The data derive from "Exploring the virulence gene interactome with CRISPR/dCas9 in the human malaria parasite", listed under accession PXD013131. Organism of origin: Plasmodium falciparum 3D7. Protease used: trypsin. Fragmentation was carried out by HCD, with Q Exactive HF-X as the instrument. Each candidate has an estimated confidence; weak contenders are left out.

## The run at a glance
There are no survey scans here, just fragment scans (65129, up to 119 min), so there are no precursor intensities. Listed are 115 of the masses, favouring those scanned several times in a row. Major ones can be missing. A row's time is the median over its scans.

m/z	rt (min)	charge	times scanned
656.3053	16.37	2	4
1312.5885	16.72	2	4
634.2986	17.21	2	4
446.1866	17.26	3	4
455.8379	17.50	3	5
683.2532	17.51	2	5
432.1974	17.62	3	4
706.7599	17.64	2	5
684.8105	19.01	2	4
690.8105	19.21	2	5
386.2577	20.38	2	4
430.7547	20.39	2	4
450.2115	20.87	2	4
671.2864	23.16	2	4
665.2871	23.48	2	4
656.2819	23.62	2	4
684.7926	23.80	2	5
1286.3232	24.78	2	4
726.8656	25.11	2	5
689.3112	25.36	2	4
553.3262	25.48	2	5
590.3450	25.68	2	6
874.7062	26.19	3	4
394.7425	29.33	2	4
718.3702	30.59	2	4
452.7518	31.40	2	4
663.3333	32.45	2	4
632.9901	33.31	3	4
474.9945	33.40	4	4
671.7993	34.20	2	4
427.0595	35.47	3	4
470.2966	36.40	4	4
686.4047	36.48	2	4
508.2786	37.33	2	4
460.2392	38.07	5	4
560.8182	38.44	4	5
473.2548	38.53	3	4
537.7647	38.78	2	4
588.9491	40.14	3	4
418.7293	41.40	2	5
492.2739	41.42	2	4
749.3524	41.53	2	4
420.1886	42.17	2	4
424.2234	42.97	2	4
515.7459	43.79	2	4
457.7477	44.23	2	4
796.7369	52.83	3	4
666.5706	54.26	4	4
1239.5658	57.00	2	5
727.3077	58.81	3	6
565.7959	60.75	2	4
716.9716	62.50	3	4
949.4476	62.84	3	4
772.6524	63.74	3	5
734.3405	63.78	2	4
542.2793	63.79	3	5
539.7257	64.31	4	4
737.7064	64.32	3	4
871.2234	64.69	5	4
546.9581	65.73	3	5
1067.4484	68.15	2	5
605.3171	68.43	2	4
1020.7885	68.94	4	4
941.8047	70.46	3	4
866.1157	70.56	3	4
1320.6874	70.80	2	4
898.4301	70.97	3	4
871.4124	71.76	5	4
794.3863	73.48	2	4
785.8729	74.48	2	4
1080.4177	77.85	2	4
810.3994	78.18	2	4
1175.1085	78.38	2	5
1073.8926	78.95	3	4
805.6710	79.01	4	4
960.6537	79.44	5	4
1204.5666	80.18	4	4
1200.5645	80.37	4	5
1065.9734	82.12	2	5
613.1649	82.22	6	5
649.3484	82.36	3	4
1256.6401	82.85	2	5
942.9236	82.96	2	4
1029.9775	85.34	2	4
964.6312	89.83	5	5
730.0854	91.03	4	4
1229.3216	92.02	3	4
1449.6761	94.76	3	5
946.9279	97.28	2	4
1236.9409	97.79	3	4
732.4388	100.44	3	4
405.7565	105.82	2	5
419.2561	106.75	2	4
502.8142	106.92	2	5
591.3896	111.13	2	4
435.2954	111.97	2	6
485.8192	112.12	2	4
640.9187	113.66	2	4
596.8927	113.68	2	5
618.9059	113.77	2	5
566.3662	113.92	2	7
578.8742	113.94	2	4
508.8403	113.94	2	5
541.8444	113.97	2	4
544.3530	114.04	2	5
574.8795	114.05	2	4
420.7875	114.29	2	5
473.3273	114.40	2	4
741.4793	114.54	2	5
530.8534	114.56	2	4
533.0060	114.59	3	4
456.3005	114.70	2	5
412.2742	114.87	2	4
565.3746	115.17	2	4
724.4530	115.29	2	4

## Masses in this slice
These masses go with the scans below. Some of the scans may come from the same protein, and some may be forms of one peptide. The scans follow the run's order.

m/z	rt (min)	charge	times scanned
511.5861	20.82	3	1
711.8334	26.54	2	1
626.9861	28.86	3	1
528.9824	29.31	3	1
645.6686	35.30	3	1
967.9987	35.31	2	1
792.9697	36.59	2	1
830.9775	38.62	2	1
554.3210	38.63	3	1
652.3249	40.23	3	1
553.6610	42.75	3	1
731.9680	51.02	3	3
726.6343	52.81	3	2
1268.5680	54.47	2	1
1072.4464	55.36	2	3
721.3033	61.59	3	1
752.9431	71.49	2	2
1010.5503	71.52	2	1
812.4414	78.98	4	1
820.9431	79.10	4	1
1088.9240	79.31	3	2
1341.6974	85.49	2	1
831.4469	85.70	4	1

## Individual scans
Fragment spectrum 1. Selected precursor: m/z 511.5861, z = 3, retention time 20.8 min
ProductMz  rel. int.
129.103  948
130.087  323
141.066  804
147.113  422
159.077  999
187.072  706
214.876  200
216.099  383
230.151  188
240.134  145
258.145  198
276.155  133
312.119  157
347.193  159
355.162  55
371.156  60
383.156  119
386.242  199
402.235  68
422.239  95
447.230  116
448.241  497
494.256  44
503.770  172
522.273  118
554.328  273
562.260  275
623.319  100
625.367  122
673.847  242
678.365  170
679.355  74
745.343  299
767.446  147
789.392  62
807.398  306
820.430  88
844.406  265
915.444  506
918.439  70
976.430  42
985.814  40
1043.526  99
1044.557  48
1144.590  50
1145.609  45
Marked peaks:
ion	m/z
y1	147.113
y2	276.155
y3	347.193
y4	448.241
y7	745.343
y8	844.406
y9	915.444
y10++	522.273
y11	1144.590
y12++	623.319
y13++	673.847
b2	187.072
y1-H2O	129.103
y1-NH3	130.087
y2-H2O	258.145
b4-H2O	371.156
a2	159.077
internal-TK	230.151
internal-TTKA	402.235
Hits:
#1 GETTTKAVD(-h2o)AETAEK	55%
#2 GETTTKAVDAE(-h2o)TAEK	30%
Source protein: Immunoglobulin G-binding protein G (spg, P06654, Streptococcus sp.), a common contaminant

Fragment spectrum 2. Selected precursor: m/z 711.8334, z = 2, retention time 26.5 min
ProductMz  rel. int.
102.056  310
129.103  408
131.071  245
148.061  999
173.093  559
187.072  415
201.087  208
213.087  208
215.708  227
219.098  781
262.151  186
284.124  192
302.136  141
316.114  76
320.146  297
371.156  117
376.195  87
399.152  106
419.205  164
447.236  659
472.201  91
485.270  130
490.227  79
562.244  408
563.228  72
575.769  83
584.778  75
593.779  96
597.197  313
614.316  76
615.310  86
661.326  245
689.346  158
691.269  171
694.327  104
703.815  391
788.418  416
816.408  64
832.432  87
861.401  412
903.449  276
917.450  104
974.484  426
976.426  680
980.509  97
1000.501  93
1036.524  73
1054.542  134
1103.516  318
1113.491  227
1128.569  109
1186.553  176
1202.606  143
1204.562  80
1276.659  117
Marked peaks:
ion	m/z
y1	148.061
y2	219.098
y3	320.146
b2	187.072
b7	689.346
b8	788.418
b9	903.449
b10	974.484
b11	1103.516
b12	1204.562
y2-H2O	201.087
y3-H2O	302.136
b4-H2O	371.156
b5-H2O	472.201
b12-H2O	1186.553
b12-H2O++	593.779
internal-DAE	316.114
imm(E)	102.056
Hits:
#1 GETTTKAVDAETAE	99%
Source protein: Immunoglobulin G-binding protein G (spg, P06654, Streptococcus sp.), a common contaminant

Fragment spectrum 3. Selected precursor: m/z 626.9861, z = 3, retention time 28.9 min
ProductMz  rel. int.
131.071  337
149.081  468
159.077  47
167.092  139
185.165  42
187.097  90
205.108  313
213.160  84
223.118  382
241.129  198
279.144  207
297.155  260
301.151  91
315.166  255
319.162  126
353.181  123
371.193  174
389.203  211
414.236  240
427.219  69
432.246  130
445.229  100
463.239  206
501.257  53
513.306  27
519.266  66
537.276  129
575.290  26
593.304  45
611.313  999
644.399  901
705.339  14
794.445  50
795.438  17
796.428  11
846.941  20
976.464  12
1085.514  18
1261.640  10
Marked peaks:
ion	m/z
y7	794.445
y12	1261.640
y15++	796.428
y16++	846.941
b11	1085.514
y10-H2O++	537.276
a2	159.077
Hits:
#1 GETTTKAVD(-h2o)AETAEKAFK	20%
#2 GETTTKAVDAE(-h2o)TAEKAFK	10%
Source protein: Immunoglobulin G-binding protein G (spg, P06654, Streptococcus sp.), a common contaminant, if the peptide is right

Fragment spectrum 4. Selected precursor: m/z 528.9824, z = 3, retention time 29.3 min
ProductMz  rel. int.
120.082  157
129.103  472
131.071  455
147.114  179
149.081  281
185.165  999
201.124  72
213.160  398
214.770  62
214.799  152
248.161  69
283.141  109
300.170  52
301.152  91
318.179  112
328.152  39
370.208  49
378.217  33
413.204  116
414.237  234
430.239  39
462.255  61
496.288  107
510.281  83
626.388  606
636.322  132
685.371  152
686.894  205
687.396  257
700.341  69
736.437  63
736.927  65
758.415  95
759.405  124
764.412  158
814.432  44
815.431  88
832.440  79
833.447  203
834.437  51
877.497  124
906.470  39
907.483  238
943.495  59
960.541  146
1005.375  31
Marked peaks:
ion	m/z
y1	147.114
y2	248.161
y6	636.322
y7	764.412
y8	877.497
y9	960.541
y13++	686.894
y14++	736.437
b2	213.160
y1-H2O	129.103
y8-H2O++	430.239
y9-NH3	943.495
a2	185.165
internal-NGK	300.170
y13++ iso1	687.396
Hits:
#1 LVINGKT(-h2o)LKGETTTK	90%
Source protein: Immunoglobulin G-binding protein G (spg, P06654, Streptococcus sp.), a common contaminant

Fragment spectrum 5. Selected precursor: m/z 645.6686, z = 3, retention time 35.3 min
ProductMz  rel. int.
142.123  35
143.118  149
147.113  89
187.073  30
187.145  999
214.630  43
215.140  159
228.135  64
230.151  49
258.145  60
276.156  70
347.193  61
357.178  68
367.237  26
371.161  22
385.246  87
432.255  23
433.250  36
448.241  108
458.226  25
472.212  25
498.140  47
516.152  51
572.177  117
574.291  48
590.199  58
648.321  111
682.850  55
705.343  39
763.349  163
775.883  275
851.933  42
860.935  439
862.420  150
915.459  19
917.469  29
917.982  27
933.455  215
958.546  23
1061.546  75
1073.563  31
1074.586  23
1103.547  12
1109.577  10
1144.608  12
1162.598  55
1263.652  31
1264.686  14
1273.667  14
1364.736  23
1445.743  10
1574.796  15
Marked peaks:
ion	m/z
y1	147.113
y2	276.156
y3	347.193
y4	448.241
y6	648.321
y7	763.349
y8	862.420
y9	933.455
y10	1061.546
y11	1162.598
y12	1263.652
y13++	682.850
y15++	775.883
y16++	860.935
y16+++	574.291
b2	215.140
b3	385.246
y2-H2O	258.145
y9-H2O++	458.226
y16-H2O++	851.933
b3-H2O	367.237
a2	187.145
internal-GE	187.073
internal-K(ac)G	228.135
internal-TK	230.151
internal-K(ac)GE	357.178
imm(K(ac))	143.118
Hits:
#1 TLK(ac)GETTTKAVDAETAEK	90%
Source protein: Immunoglobulin G-binding protein G (spg, P06654, Streptococcus sp.), a common contaminant

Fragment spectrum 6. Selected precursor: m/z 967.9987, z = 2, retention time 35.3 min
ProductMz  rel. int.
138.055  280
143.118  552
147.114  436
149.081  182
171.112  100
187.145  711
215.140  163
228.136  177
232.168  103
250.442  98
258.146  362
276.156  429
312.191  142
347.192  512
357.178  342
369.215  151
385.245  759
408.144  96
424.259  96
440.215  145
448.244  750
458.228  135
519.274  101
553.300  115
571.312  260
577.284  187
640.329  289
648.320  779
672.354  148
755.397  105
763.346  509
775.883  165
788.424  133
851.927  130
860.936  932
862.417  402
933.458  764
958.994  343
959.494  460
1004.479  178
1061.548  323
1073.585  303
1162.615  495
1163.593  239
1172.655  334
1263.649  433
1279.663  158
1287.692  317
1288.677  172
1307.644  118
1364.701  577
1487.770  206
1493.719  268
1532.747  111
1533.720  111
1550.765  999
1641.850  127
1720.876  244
Same neutral mass as scan 5, in a different charge state and at about the same time. The peaks in common include that scan's y7, y8, y9, y10, y11, y12, y15++ and y16++.
Marked peaks:
ion	m/z
y1	147.114
y2	276.156
y3	347.192
y4	448.244
y5	577.284
y6	648.320
y7	763.346
y8	862.417
y9	933.458
y10	1061.548
y11	1162.615
y12	1263.649
y13	1364.701
y14	1493.719
y15	1550.765
y15++	775.883
y16	1720.876
y16++	860.936
b2	215.140
b3	385.245
b5	571.312
b6	672.354
b10	1073.585
b11	1172.655
b12	1287.692
b14	1487.770
y2-H2O	258.146
y9-H2O++	458.228
y15-H2O	1532.747
y15-NH3	1533.720
y16-H2O++	851.927
b4-H2O	424.259
b5-H2O	553.300
b7-H2O	755.397
b16-H2O	1641.850
a2	187.145
precursor-H2O++	958.994
precursor-NH3++	959.494
internal-AV	171.112
internal-K(ac)G	228.136
internal-K(ac)GE	357.178
imm(K(ac))	143.118
Hits:
#1 TLK(ac)GETTTKAVDAETAEK	90%
Source protein: Immunoglobulin G-binding protein G (spg, P06654, Streptococcus sp.), a common contaminant

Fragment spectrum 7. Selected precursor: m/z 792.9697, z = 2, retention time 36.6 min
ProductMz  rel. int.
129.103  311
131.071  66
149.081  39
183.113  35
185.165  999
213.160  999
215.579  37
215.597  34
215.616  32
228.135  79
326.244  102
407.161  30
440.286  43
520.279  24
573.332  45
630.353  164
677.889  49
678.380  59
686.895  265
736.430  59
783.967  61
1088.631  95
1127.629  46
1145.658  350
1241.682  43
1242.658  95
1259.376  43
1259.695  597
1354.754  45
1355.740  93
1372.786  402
Marked peaks:
ion	m/z
y10	1088.631
y11	1145.658
y11++	573.332
y12	1259.695
y12++	630.353
y13	1372.786
y13++	686.895
y14++	736.430
b2	213.160
b3	326.244
b4	440.286
y1-H2O	129.103
y12-H2O	1241.682
y12-NH3	1242.658
y13-H2O++	677.889
y13-NH3++	678.380
a2	185.165
precursor-H2O++	783.967
internal-IN	228.135
Hits:
#1 LVINGKTLKGET(-h2o)TTK	5%
#2 LVINGKTLKGETT(-h2o)TK	5%
#3 LVINGKTLKGETTT(-h2o)K	5%
#4 LVINGKTLKGE(-h2o)TTTK	5%
Source protein: Immunoglobulin G-binding protein G (spg, P06654, Streptococcus sp.), a common contaminant, if the peptide is right

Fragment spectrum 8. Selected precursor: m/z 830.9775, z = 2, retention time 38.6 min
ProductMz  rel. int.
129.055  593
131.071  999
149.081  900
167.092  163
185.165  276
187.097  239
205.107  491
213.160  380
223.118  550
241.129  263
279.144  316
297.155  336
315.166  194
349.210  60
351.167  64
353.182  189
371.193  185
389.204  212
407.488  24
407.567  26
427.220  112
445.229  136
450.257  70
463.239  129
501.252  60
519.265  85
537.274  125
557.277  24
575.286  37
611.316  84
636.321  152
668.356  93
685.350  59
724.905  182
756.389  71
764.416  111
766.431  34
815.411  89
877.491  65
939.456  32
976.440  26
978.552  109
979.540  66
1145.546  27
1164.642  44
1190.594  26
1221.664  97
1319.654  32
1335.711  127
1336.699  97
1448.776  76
Against scan 4, this peptide measures about 76.02 Da heavier. Recurring here: that scan's b2, y6, y7 and y8. Moved by the same mass, divided by the ion's charge: that scan's y13++ to 724.905.
Marked peaks:
ion	m/z
y3	349.210
y4	450.257
y6	636.321
y7	764.416
y8	877.491
y9	978.552
y10	1164.642
y11	1221.664
y12	1335.711
y12++	668.356
y13	1448.776
y13++	724.905
b2	213.160
a2	185.165
internal-KGE-H2O	297.155
internal-KGE	315.166
Hits:
#1 LVINGK(cm)TLKGETTTK	75%
Source protein: Immunoglobulin G-binding protein G (spg, P06654, Streptococcus sp.), a common contaminant, if the peptide is right

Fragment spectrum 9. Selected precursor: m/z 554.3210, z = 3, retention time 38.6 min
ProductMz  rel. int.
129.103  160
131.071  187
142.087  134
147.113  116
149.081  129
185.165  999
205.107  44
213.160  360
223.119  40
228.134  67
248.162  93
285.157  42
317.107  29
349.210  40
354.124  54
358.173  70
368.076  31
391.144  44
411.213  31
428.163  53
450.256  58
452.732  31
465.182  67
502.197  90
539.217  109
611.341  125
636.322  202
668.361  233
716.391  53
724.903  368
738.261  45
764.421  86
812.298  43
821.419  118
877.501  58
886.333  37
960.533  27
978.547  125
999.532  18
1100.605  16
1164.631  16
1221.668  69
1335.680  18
Compared with scan 4, the neutral mass is about 76.02 Da heavier. Recurring here: that scan's b2, y1, y2, y6, y7 and y8. Shifted by that mass, divided by the ion's charge: that scan's y13++ to 724.903.
Marked peaks:
ion	m/z
y1	147.113
y2	248.162
y3	349.210
y4	450.256
y6	636.322
y7	764.421
y8	877.501
y9	978.547
y11	1221.668
y11++	611.341
y12++	668.361
y13++	724.903
b2	213.160
y1-H2O	129.103
y9-H2O	960.533
y13-NH3++	716.391
a2	185.165
internal-IN	228.134
internal-ING	285.157
internal-NGK(cm)	358.173
Hits:
#1 LVINGK(cm)TLKGETTTK	75%
Source protein: Immunoglobulin G-binding protein G (spg, P06654, Streptococcus sp.), a common contaminant, if the peptide is right

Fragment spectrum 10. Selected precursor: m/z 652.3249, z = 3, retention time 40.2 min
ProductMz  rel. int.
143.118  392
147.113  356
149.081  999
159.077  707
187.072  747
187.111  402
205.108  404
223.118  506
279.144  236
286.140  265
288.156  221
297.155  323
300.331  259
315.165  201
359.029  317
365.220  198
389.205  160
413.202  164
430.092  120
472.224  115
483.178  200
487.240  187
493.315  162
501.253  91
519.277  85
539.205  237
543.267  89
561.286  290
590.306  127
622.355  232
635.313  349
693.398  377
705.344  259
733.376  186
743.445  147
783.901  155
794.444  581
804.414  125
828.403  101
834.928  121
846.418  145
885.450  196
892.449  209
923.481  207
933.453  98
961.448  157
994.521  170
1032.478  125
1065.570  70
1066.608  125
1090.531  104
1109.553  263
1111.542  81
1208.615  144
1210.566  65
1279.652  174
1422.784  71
Marked peaks:
ion	m/z
y1	147.113
y3	365.220
y4	493.315
y5	622.355
y6	693.398
y7	794.444
y8	923.481
y9	994.521
y10	1109.553
y11	1208.615
y12	1279.652
y13++	733.376
y14++	783.901
y16+++	590.306
b2	187.072
b8	846.418
b9	961.448
b10	1032.478
y7-NH3++	389.205
b8-H2O	828.403
b9-H2O++	472.224
a2	159.077
a9	933.453
internal-AVD	286.140
internal-TK(cm)	288.156
Hits:
#1 GETTTK(cm)AVDAETAEKAFK	75%
Source protein: Immunoglobulin G-binding protein G (spg, P06654, Streptococcus sp.), a common contaminant, if the peptide is right

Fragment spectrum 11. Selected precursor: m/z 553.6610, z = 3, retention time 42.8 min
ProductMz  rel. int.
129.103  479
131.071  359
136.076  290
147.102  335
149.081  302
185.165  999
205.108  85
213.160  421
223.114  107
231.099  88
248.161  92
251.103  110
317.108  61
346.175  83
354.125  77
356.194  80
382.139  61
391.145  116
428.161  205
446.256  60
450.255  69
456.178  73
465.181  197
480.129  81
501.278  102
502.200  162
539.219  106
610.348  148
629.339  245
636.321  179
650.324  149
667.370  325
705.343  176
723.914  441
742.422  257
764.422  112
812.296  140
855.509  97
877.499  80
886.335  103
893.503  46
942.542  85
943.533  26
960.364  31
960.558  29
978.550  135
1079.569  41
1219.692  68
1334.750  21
Compared with scan 4, this peptide measures about 74.04 Da heavier. The peaks in common include scan 4's b2, y2, y6, y7 and y8. Shifted by that mass, divided by the ion's charge: that scan's y13++ to 723.914.
Marked peaks:
ion	m/z
y2	248.161
y4	450.255
y6	636.321
y7	764.422
y8	877.499
y9	978.550
y11	1219.692
y11++	610.348
y12++	667.370
y13++	723.914
b2	213.160
y1-H2O	129.103
a2	185.165
internal-NGK(prop)	356.194
Hits:
#1 LVINGK(prop)TLKGETTTK	90%
Source protein: Immunoglobulin G-binding protein G (spg, P06654, Streptococcus sp.), a common contaminant

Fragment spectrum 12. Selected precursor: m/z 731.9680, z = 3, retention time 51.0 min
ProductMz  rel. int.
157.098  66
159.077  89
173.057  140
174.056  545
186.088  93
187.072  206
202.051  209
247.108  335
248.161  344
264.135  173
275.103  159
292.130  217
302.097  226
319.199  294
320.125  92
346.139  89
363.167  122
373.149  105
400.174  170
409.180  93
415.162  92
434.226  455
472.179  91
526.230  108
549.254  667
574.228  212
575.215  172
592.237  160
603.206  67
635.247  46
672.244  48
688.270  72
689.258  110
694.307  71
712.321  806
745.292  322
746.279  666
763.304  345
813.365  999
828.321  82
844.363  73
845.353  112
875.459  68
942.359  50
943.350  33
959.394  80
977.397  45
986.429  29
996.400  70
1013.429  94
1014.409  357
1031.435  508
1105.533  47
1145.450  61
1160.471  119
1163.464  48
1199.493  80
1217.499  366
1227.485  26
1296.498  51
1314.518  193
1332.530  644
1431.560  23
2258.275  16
Marked peaks:
ion	m/z
y2	248.161
y3	319.199
y4	434.226
y5	549.254
y6	712.321
y7	813.365
y8	1031.435
y9	1160.471
y10	1217.499
y11	1332.530
b2	292.130
b3	363.167
b5	592.237
b7	763.304
b9	977.397
b11	1163.464
y6-H2O	694.307
y8-H2O	1013.429
y8-NH3	1014.409
y10-H2O	1199.493
y11-H2O	1314.518
b2-NH3	275.103
b3-NH3	346.139
b5-H2O	574.228
b5-NH3	575.215
b6-H2O	688.270
b6-NH3	689.258
b7-H2O	745.292
b7-NH3	746.279
b8-H2O	844.363
b8-NH3	845.353
b9-H2O	959.394
b11-H2O	1145.450
a2	264.135
internal-GV	157.098
internal-GE-CO	159.077
internal-DG	173.057
internal-AN	186.088
internal-GE	187.072
internal-DGE	302.097
internal-W(diox)T	320.125
internal-ANDN	415.162
Hits:
#1 QYANDNGVDGEW(diox)TYDDATK	90%
Source protein: Immunoglobulin G-binding protein G (spg, P06654, Streptococcus sp.), a common contaminant

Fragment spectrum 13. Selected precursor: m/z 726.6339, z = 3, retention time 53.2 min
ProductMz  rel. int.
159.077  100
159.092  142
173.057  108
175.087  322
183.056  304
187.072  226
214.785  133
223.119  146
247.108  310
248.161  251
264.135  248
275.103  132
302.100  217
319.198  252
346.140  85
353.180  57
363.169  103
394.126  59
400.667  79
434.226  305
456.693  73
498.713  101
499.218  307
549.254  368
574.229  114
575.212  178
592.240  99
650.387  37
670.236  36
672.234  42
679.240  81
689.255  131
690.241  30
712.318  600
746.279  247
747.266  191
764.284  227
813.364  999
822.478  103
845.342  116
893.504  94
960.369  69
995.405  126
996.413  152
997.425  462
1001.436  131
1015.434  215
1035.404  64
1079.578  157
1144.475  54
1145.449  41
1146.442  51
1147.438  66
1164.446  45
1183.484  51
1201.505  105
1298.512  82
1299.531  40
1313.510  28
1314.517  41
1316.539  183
Relative to scan 12, this peptide measures about 16.00 Da lighter. The peaks in common include scan 12's b3, b5, y2, y3, y4, y5, y6 and y7. Shifted by that mass: scan 12's y8 to 1015.434, y9 to 1144.475, y10 to 1201.505, y11 to 1316.539.
Marked peaks:
ion	m/z
y2	248.161
y3	319.198
y4	434.226
y5	549.254
y6	712.318
y7	813.364
y8	1015.434
y9	1144.475
y10	1201.505
y11	1316.539
b3	363.169
b5	592.240
y8-H2O	997.425
y8-H2O++	499.218
y10-H2O	1183.484
y11-H2O	1298.512
b2-NH3	275.103
b3-NH3	346.140
b5-H2O	574.229
b5-NH3	575.212
b6-NH3	689.255
b7-NH3	746.279
b8-NH3	845.342
b9-NH3	960.369
b11-H2O	1145.449
b11-NH3	1146.442
a2	264.135
internal-GE-CO	159.077
internal-DG	173.057
internal-GE	187.072
internal-DGE	302.100
internal-YDD	394.126
imm(W)	159.092
b11-NH3 iso1	1147.438
Hits:
#1 QYANDNGVDGEW(ox)TYDDATK	90%
Source protein: Immunoglobulin G-binding protein G (spg, P06654, Streptococcus sp.), a common contaminant

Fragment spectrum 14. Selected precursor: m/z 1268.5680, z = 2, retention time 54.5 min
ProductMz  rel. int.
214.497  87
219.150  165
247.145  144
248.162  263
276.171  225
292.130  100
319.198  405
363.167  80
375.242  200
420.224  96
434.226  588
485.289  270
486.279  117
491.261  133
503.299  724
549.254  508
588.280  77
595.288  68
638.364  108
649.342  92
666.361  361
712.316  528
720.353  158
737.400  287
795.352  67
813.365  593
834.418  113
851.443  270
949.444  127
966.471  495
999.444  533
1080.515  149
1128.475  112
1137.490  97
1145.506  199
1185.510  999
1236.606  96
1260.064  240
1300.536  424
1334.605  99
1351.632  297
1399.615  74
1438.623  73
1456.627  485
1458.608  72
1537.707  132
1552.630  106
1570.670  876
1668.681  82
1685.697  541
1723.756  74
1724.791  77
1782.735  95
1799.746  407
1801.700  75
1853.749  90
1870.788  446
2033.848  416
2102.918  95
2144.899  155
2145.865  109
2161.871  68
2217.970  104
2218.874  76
Compared with scan 12, this peptide measures about 342.24 Da heavier. Shared peaks include scan 12's y2, y3, y4, y5, y6 and y7.
Marked peaks:
ion	m/z
y2	248.162
y3	319.198
y4	434.226
y5	549.254
y6	712.316
y7	813.365
y8	999.444
y10	1185.510
y11	1300.536
y12	1399.615
y13	1456.627
y14	1570.670
y15	1685.697
y16	1799.746
y17	1870.788
y18	2033.848
y20++	1145.506
b2	247.145
b3	375.242
b4	503.299
b5	666.361
b6	737.400
b7	851.443
b8	966.471
b9	1080.515
b11	1236.606
b12	1351.632
b14	1537.707
b18	2102.918
y7-H2O	795.352
y13-H2O	1438.623
y15-NH3	1668.681
y17-NH3	1853.749
b4-H2O	485.289
b5-NH3	649.342
b7-NH3	834.418
b8-NH3	949.444
b12-NH3	1334.605
a2	219.150
a5	638.364
precursor-NH3++	1260.064
internal-FK	276.171
internal-QY	292.130
internal-QYA	363.167
internal-KQY	420.224
internal-KQYA	491.261
Hits:
#1 VFKQYANDNGVDGEWTYDDATK	99%
Source protein: Immunoglobulin G-binding protein G (spg, P06654, Streptococcus sp.), a common contaminant

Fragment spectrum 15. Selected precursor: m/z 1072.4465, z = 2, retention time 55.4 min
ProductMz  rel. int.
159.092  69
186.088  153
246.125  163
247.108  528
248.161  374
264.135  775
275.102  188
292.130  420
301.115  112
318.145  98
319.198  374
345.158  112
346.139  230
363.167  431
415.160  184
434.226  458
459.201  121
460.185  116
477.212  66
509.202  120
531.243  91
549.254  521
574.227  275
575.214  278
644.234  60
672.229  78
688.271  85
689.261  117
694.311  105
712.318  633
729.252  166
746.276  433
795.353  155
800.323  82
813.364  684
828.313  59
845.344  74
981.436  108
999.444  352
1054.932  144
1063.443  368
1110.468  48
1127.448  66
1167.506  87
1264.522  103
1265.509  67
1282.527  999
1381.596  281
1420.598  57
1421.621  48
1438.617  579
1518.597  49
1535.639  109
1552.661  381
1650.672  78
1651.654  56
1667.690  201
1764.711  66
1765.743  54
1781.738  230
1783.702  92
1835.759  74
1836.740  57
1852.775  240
Relative to scan 13, the neutral mass is about 34.00 Da lighter. The peaks in common include scan 13's b3, y2, y3, y4, y5, y6 and y7. Moved by the same mass: scan 13's y9 to 1110.468, y10 to 1167.506, y11 to 1282.527.
Marked peaks:
ion	m/z
y2	248.161
y3	319.198
y4	434.226
y5	549.254
y6	712.318
y7	813.364
y8	999.444
y9	1110.468
y10	1167.506
y11	1282.527
y12	1381.596
y13	1438.617
y14	1552.661
y15	1667.690
y16	1781.738
y17	1852.775
b2	292.130
b3	363.167
b4	477.212
y5-H2O	531.243
y6-H2O	694.311
y7-H2O	795.353
y8-H2O	981.436
y11-H2O	1264.522
y11-NH3	1265.509
y13-H2O	1420.598
y14-NH3	1535.639
y15-NH3	1650.672
y16-NH3	1764.711
b2-NH3	275.102
b3-H2O	345.158
b3-NH3	346.139
b4-H2O	459.201
b4-NH3	460.185
b5-H2O	574.227
b5-NH3	575.214
b6-H2O	688.271
b6-NH3	689.261
b7-NH3	746.276
b8-NH3	845.344
b11-H2O	1127.448
a2	264.135
precursor-H2O++	1063.443
internal-AN	186.088
internal-AND	301.115
internal-ANDN	415.160
imm(W)	159.092
Hits:
#1 QYANDNGVDGE(-h2o)WTYDDATK	70%
#2 QYANDNGVD(-h2o)GEWTYDDATK	15%
Source protein: Immunoglobulin G-binding protein G (spg, P06654, Streptococcus sp.), a common contaminant

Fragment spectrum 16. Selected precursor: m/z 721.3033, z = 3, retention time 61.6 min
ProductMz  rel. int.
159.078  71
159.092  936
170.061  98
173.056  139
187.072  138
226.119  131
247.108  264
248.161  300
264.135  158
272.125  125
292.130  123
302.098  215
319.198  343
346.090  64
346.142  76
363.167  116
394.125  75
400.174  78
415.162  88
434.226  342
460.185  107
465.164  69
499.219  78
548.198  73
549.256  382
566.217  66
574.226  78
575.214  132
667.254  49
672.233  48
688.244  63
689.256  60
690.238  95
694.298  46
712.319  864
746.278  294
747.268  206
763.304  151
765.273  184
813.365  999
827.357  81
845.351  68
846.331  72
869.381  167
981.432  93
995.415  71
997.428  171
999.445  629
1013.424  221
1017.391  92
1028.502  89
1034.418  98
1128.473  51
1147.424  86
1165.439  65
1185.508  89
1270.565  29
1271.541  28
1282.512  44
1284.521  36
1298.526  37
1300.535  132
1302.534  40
Against scan 13, this peptide measures about 15.99 Da lighter. Recurring here: scan 13's b3, y2, y3, y4, y5, y6 and y7. Moved by the same mass: that scan's y8 to 999.445, y10 to 1185.508, y11 to 1300.535.
Marked peaks:
ion	m/z
y2	248.161
y3	319.198
y4	434.226
y5	549.256
y6	712.319
y7	813.365
y8	999.445
y10	1185.508
y11	1300.535
b2	292.130
b3	363.167
b7	763.304
b10	1034.418
y8-H2O	981.432
b3-NH3	346.142
b4-NH3	460.185
b5-H2O	574.226
b5-NH3	575.214
b6-NH3	689.256
b7-NH3	746.278
b8-NH3	845.351
b10-NH3	1017.391
a2	264.135
internal-GE-CO	159.078
internal-DG	173.056
internal-GE	187.072
internal-GVD	272.125
internal-DGE	302.098
internal-YDD	394.125
internal-ANDN	415.162
internal-YDDA	465.164
imm(W)	159.092
Hits:
#1 QYANDNGVDGEWTYDDATK	99%
Source protein: Immunoglobulin G-binding protein G (spg, P06654, Streptococcus sp.), a common contaminant

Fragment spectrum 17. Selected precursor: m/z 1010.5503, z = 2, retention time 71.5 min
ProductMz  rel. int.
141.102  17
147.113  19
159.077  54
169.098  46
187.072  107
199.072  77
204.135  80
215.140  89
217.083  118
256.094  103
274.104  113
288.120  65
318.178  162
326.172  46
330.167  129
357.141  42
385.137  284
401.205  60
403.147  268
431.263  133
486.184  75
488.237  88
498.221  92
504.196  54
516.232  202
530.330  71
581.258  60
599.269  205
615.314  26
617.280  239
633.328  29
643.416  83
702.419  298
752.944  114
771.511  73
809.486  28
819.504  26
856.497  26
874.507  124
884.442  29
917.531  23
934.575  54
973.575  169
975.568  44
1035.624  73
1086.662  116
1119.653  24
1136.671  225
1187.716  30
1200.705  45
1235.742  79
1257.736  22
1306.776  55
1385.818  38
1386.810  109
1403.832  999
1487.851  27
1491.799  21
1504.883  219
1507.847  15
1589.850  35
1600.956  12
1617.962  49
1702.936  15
Marked peaks:
ion	m/z
y1	147.113
y2	204.135
y3	318.178
y4	431.263
y5	530.330
y6	643.416
y7	771.511
y8	934.575
y9	1035.624
y10	1136.671
y11	1235.742
y12	1306.776
y13	1403.832
y13++	702.419
y14	1504.883
y14++	752.944
y15	1617.962
y15++	809.486
y17++	917.531
b2	187.072
b3	274.104
b4	403.147
b5	516.232
b6	617.280
b9	884.442
b15	1589.850
b16	1702.936
y10-NH3	1119.653
y13-H2O	1385.818
y13-NH3	1386.810
y14-NH3	1487.851
b3-H2O	256.094
b4-H2O	385.137
b5-H2O	498.221
b6-H2O	599.269
a2	159.077
a5	488.237
internal-PA-CO	141.102
internal-PA	169.098
internal-SE-H2O	199.072
internal-LT	215.140
internal-SE	217.083
internal-ASE	288.120
internal-SEL	330.167
internal-ASEL	401.205
internal-PAVTTY	633.328
Hits:
#1 DASELTPAVTTYKLVINGK	99%
Source protein: Immunoglobulin G-binding protein G (spg, P06654, Streptococcus sp.), a common contaminant

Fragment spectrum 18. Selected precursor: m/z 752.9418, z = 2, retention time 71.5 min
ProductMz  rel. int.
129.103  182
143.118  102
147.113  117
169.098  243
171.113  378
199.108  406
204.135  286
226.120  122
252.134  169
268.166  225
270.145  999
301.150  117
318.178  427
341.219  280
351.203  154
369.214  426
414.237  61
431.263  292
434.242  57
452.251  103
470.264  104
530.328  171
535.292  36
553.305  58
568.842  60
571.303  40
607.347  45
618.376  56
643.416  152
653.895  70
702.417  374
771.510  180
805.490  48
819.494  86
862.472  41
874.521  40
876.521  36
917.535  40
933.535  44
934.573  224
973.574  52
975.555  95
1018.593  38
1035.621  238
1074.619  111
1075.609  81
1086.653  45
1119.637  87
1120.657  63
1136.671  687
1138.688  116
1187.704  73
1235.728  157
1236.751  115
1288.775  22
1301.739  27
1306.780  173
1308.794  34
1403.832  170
Compared with scan 17, this peptide measures about 515.22 Da lighter. The peaks in common include scan 17's y7, y8, y9, y10, y11, y12, y13 and y13++. Moved by the same mass: scan 17's b15 to 1074.619 (b10 here), b16 to 1187.704 (b11 here).
Marked peaks:
ion	m/z
y1	147.113
y2	204.135
y3	318.178
y4	431.263
y5	530.328
y6	643.416
y7	771.510
y8	934.573
y9	1035.621
y10	1136.671
y10++	568.842
y11	1235.728
y11++	618.376
y12	1306.780
y12++	653.895
y13	1403.832
y13++	702.417
b2	199.108
b3	270.145
b4	369.214
b5	470.264
b8	862.472
b9	975.555
b10	1074.619
b11	1187.704
b12	1301.739
y1-H2O	129.103
y3-NH3	301.150
y4-NH3	414.237
y9-NH3	1018.593
y10-NH3	1119.637
y12-H2O	1288.775
b3-H2O	252.134
b4-H2O	351.203
b5-H2O	452.251
b6-H2O	553.305
a2	171.113
a4	341.219
internal-PA	169.098
internal-PAV	268.166
Hits:
#1 TPAVTTYKLVINGK	99%
Source protein: Immunoglobulin G-binding protein G (spg, P06654, Streptococcus sp.), a common contaminant

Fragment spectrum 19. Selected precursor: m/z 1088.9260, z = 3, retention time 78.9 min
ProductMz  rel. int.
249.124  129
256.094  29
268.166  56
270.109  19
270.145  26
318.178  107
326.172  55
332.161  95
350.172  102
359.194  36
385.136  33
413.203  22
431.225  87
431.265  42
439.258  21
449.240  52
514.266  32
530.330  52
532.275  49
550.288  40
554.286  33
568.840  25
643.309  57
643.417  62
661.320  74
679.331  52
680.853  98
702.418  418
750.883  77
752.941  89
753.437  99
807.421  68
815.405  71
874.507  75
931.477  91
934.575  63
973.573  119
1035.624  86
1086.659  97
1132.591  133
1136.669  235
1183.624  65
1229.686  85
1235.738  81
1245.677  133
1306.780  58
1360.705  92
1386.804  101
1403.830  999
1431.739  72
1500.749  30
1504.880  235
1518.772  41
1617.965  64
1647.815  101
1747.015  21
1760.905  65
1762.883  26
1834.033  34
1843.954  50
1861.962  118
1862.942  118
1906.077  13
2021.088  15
Against scan 17, this peptide measures about 1244.67 Da heavier. Shared peaks include that scan's y10, y11, y12, y13, y13++, y14, y14++ and y15. Moved by the same mass: that scan's b2 to 1431.739 (b13 here), b3 to 1518.772 (b14 here), b4 to 1647.815 (b15 here), b5 to 1760.905 (b16 here), b6 to 1861.962 (b17 here).
Marked peaks:
ion	m/z
y3	318.178
y4	431.265
y5	530.330
y6	643.417
y8	934.575
y9	1035.624
y10	1136.669
y10++	568.840
y11	1235.738
y12	1306.780
y13	1403.830
y13++	702.418
y14	1504.880
y14++	752.941
y15	1617.965
y16	1747.015
y17	1834.033
y23++	1229.686
b2	249.124
b3	350.172
b4	449.240
b5	550.288
b6	679.331
b7	807.421
b10	1132.591
b11	1245.677
b12	1360.705
b12++	680.853
b13	1431.739
b14	1518.772
b15	1647.815
b16	1760.905
b17	1861.962
b17++	931.477
y13-NH3	1386.804
b3-H2O	332.161
b4-H2O	431.225
b5-H2O	532.275
b6-H2O	661.320
b14-H2O	1500.749
b14-H2O++	750.883
b15-H2O++	815.405
internal-PAV	268.166
internal-TPA	270.145
internal-PEV	326.172
internal-TEK	359.194
internal-PEVI	439.258
internal-PEVID	554.286
y14++ iso1	753.437
Hits:
#1 TFTVTEKPEVIDASELTPAVTTYKLVINGK	99%
Source protein: Immunoglobulin G-binding protein G (spg, P06654, Streptococcus sp.), a common contaminant

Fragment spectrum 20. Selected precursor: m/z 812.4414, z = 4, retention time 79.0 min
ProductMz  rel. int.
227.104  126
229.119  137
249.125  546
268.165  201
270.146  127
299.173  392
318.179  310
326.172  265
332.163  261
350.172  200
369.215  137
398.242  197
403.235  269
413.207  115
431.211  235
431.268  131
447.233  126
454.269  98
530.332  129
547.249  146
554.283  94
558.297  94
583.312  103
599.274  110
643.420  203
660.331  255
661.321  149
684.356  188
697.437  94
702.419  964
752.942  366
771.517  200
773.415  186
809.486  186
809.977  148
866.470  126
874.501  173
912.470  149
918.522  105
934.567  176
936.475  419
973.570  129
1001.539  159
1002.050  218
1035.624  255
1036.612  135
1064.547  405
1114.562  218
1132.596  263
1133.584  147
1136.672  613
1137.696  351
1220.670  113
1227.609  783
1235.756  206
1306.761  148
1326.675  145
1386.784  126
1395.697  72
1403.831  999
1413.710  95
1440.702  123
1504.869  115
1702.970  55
Marked peaks:
ion	m/z
y3	318.179
y4	431.268
y5	530.332
y6	643.420
y7	771.517
y8	934.567
y9	1035.624
y10	1136.672
y11	1235.756
y12	1306.761
y13	1403.831
y13++	702.419
y14	1504.869
y14++	752.942
y15++	809.486
y19++	1001.539
y23++	1220.670
b2	249.125
b3	350.172
b10	1132.596
y13-NH3	1386.784
b3-H2O	332.163
b6-H2O	661.321
b13-H2O	1413.710
internal-PE	227.104
internal-EV	229.119
internal-PAV	268.165
internal-TPA	270.146
internal-PEV	326.172
internal-TPAV	369.215
internal-S(-h2o)ELT	413.207
internal-KPEV	454.269
internal-PEVID	554.283
Hits:
#1 TFTVTEKPEVIDAS(-h2o)ELTPAVTTYKLVINGK	35%
#2 TFTVTEKPEVID(-h2o)ASELTPAVTTYKLVINGK	35%
#3 TFTVTEKPEVIDASE(-h2o)LTPAVTTYKLVINGK	15%
Source protein: Immunoglobulin G-binding protein G (spg, P06654, Streptococcus sp.), a common contaminant

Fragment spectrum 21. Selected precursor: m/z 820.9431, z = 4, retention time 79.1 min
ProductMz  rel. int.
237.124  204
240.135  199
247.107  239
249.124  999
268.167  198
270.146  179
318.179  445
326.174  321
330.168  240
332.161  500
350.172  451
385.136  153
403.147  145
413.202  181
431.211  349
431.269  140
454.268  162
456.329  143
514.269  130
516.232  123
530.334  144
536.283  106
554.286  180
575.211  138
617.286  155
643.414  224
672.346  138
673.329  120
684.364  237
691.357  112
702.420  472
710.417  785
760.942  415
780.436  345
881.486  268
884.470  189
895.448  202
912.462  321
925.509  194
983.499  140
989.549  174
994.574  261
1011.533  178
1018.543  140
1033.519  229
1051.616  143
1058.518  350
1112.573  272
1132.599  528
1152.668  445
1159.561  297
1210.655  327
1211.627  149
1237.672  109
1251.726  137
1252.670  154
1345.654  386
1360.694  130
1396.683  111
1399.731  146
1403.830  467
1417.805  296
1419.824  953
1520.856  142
Marked peaks: none made
Hits: no confident match

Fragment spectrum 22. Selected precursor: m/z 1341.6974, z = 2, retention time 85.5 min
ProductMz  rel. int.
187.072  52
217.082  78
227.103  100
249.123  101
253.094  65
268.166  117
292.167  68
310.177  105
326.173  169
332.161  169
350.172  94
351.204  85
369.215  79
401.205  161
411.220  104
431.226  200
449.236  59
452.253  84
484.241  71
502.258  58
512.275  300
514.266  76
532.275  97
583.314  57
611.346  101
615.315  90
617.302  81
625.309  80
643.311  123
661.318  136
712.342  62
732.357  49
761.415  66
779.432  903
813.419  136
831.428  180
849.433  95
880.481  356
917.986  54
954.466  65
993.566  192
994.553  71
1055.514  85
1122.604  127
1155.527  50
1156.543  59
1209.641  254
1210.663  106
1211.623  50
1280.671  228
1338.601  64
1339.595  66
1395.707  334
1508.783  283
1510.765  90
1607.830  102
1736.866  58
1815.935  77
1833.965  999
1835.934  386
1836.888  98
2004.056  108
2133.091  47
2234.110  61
Relative to scan 19, the neutral mass is about 582.38 Da lighter. Recurring here: scan 19's b2, b3 and b4.
Marked peaks:
ion	m/z
y2	310.177
y3	411.220
y4	512.275
y5	611.346
y7	779.432
y8	880.481
y9	993.566
y10	1122.604
y11	1209.641
y12	1280.671
y13	1395.707
y14	1508.783
y15	1607.830
y16	1736.866
y17	1833.965
y18	2004.056
y19	2133.091
y20	2234.110
b2	249.123
b3	350.172
b4	449.236
b7	849.433
y2-H2O	292.167
y7-H2O	761.415
y17-H2O	1815.935
b3-H2O	332.161
b4-H2O	431.226
b5-H2O	532.275
b6-H2O	661.318
b7-H2O	831.428
internal-DA	187.072
internal-SE	217.082
internal-PE	227.103
internal-K(ac)P	268.166
internal-PEV	326.173
internal-TPAV	369.215
internal-TEK(ac)	401.205
Hits:
#1 TFTVTEK(ac)PEVIDASELTPAVTTYK	90%
Source protein: Immunoglobulin G-binding protein G (spg, P06654, Streptococcus sp.), a common contaminant

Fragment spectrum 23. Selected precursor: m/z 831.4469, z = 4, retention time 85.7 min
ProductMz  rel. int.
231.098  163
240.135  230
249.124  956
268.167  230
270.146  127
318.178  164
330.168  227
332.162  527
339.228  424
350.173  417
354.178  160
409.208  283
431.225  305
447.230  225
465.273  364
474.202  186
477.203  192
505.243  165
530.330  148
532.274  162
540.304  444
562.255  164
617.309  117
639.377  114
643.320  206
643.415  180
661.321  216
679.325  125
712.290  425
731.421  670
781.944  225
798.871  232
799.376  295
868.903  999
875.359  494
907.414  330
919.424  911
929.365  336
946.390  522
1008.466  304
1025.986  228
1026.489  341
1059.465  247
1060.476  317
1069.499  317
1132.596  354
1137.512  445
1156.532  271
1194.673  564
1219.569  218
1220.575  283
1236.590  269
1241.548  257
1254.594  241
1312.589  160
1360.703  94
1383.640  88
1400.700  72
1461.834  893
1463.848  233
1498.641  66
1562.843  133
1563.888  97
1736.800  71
Marked peaks:
ion	m/z
y3	318.178
y5	530.330
y6	643.415
y10	1194.673
y13	1461.834
y13++	731.421
y14++	781.944
b2	249.124
b3	350.173
b6	679.325
b10	1132.596
b12	1360.703
b3-H2O	332.162
b5-H2O	532.274
b6-H2O	661.321
internal-PAV	268.167
internal-TPA	270.146
internal-VTE	330.168
Hits:
#1 TFTVTEKPEVIDASELTPAVTTYK(cm)LVINGK	35%
Source protein: Immunoglobulin G-binding protein G (spg, P06654, Streptococcus sp.), a common contaminant, if the peptide is right

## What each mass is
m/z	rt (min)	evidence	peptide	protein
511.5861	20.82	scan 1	GETTTKAVD(-h2o)AETAEK (site uncertain)	spg of Streptococcus sp., a contaminant
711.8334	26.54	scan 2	GETTTKAVDAETAE	spg of Streptococcus sp., a contaminant
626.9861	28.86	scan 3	GETTTKAVD(-h2o)AETAEKAFK (only a guess)	spg of Streptococcus sp., a contaminant, if the peptide is right
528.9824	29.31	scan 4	LVINGKT(-h2o)LKGETTTK	spg of Streptococcus sp., a contaminant
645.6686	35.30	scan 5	TLK(ac)GETTTKAVDAETAEK	spg of Streptococcus sp., a contaminant
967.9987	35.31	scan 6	TLK(ac)GETTTKAVDAETAEK	spg of Streptococcus sp., a contaminant
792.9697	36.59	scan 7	LVINGKTLKGET(-h2o)TTK (only a guess)	spg of Streptococcus sp., a contaminant, if the peptide is right
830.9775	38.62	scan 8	LVINGK(cm)TLKGETTTK (uncertain)	spg of Streptococcus sp., a contaminant, if the peptide is right
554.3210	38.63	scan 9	LVINGK(cm)TLKGETTTK (uncertain)	spg of Streptococcus sp., a contaminant, if the peptide is right
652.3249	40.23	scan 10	GETTTK(cm)AVDAETAEKAFK (uncertain)	spg of Streptococcus sp., a contaminant, if the peptide is right
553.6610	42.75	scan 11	LVINGK(prop)TLKGETTTK	spg of Streptococcus sp., a contaminant
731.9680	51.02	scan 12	QYANDNGVDGEW(diox)TYDDATK	spg of Streptococcus sp., a contaminant
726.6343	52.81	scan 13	QYANDNGVDGEW(ox)TYDDATK	spg of Streptococcus sp., a contaminant
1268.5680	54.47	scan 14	VFKQYANDNGVDGEWTYDDATK	spg of Streptococcus sp., a contaminant
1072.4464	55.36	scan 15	QYANDNGVDGE(-h2o)WTYDDATK (site uncertain)	spg of Streptococcus sp., a contaminant
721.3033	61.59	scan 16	QYANDNGVDGEWTYDDATK	spg of Streptococcus sp., a contaminant
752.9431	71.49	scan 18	TPAVTTYKLVINGK	spg of Streptococcus sp., a contaminant
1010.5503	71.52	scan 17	DASELTPAVTTYKLVINGK	spg of Streptococcus sp., a contaminant
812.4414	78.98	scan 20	TFTVTEKPEVIDAS(-h2o)ELTPAVTTYKLVINGK (site uncertain)	spg of Streptococcus sp., a contaminant
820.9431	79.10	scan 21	unassigned	-
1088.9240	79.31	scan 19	TFTVTEKPEVIDASELTPAVTTYKLVINGK	spg of Streptococcus sp., a contaminant
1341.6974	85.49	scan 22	TFTVTEK(ac)PEVIDASELTPAVTTYK	spg of Streptococcus sp., a contaminant
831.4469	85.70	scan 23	TFTVTEKPEVIDASELTPAVTTYK(cm)LVINGK (only a guess)	spg of Streptococcus sp., a contaminant, if the peptide is right

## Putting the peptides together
- Scans 1, 2, 4, 5, 6, 11, 12, 13, 14, 15, 16, 17, 18, 19, 20 and 22: 10 peptides of Immunoglobulin G-binding protein G (spg, P06654, Streptococcus sp.), a common contaminant. These scans cover residues 255-324 of its 448 residues. Scans 3, 7, 8, 9, 10 and 23 may belong here too.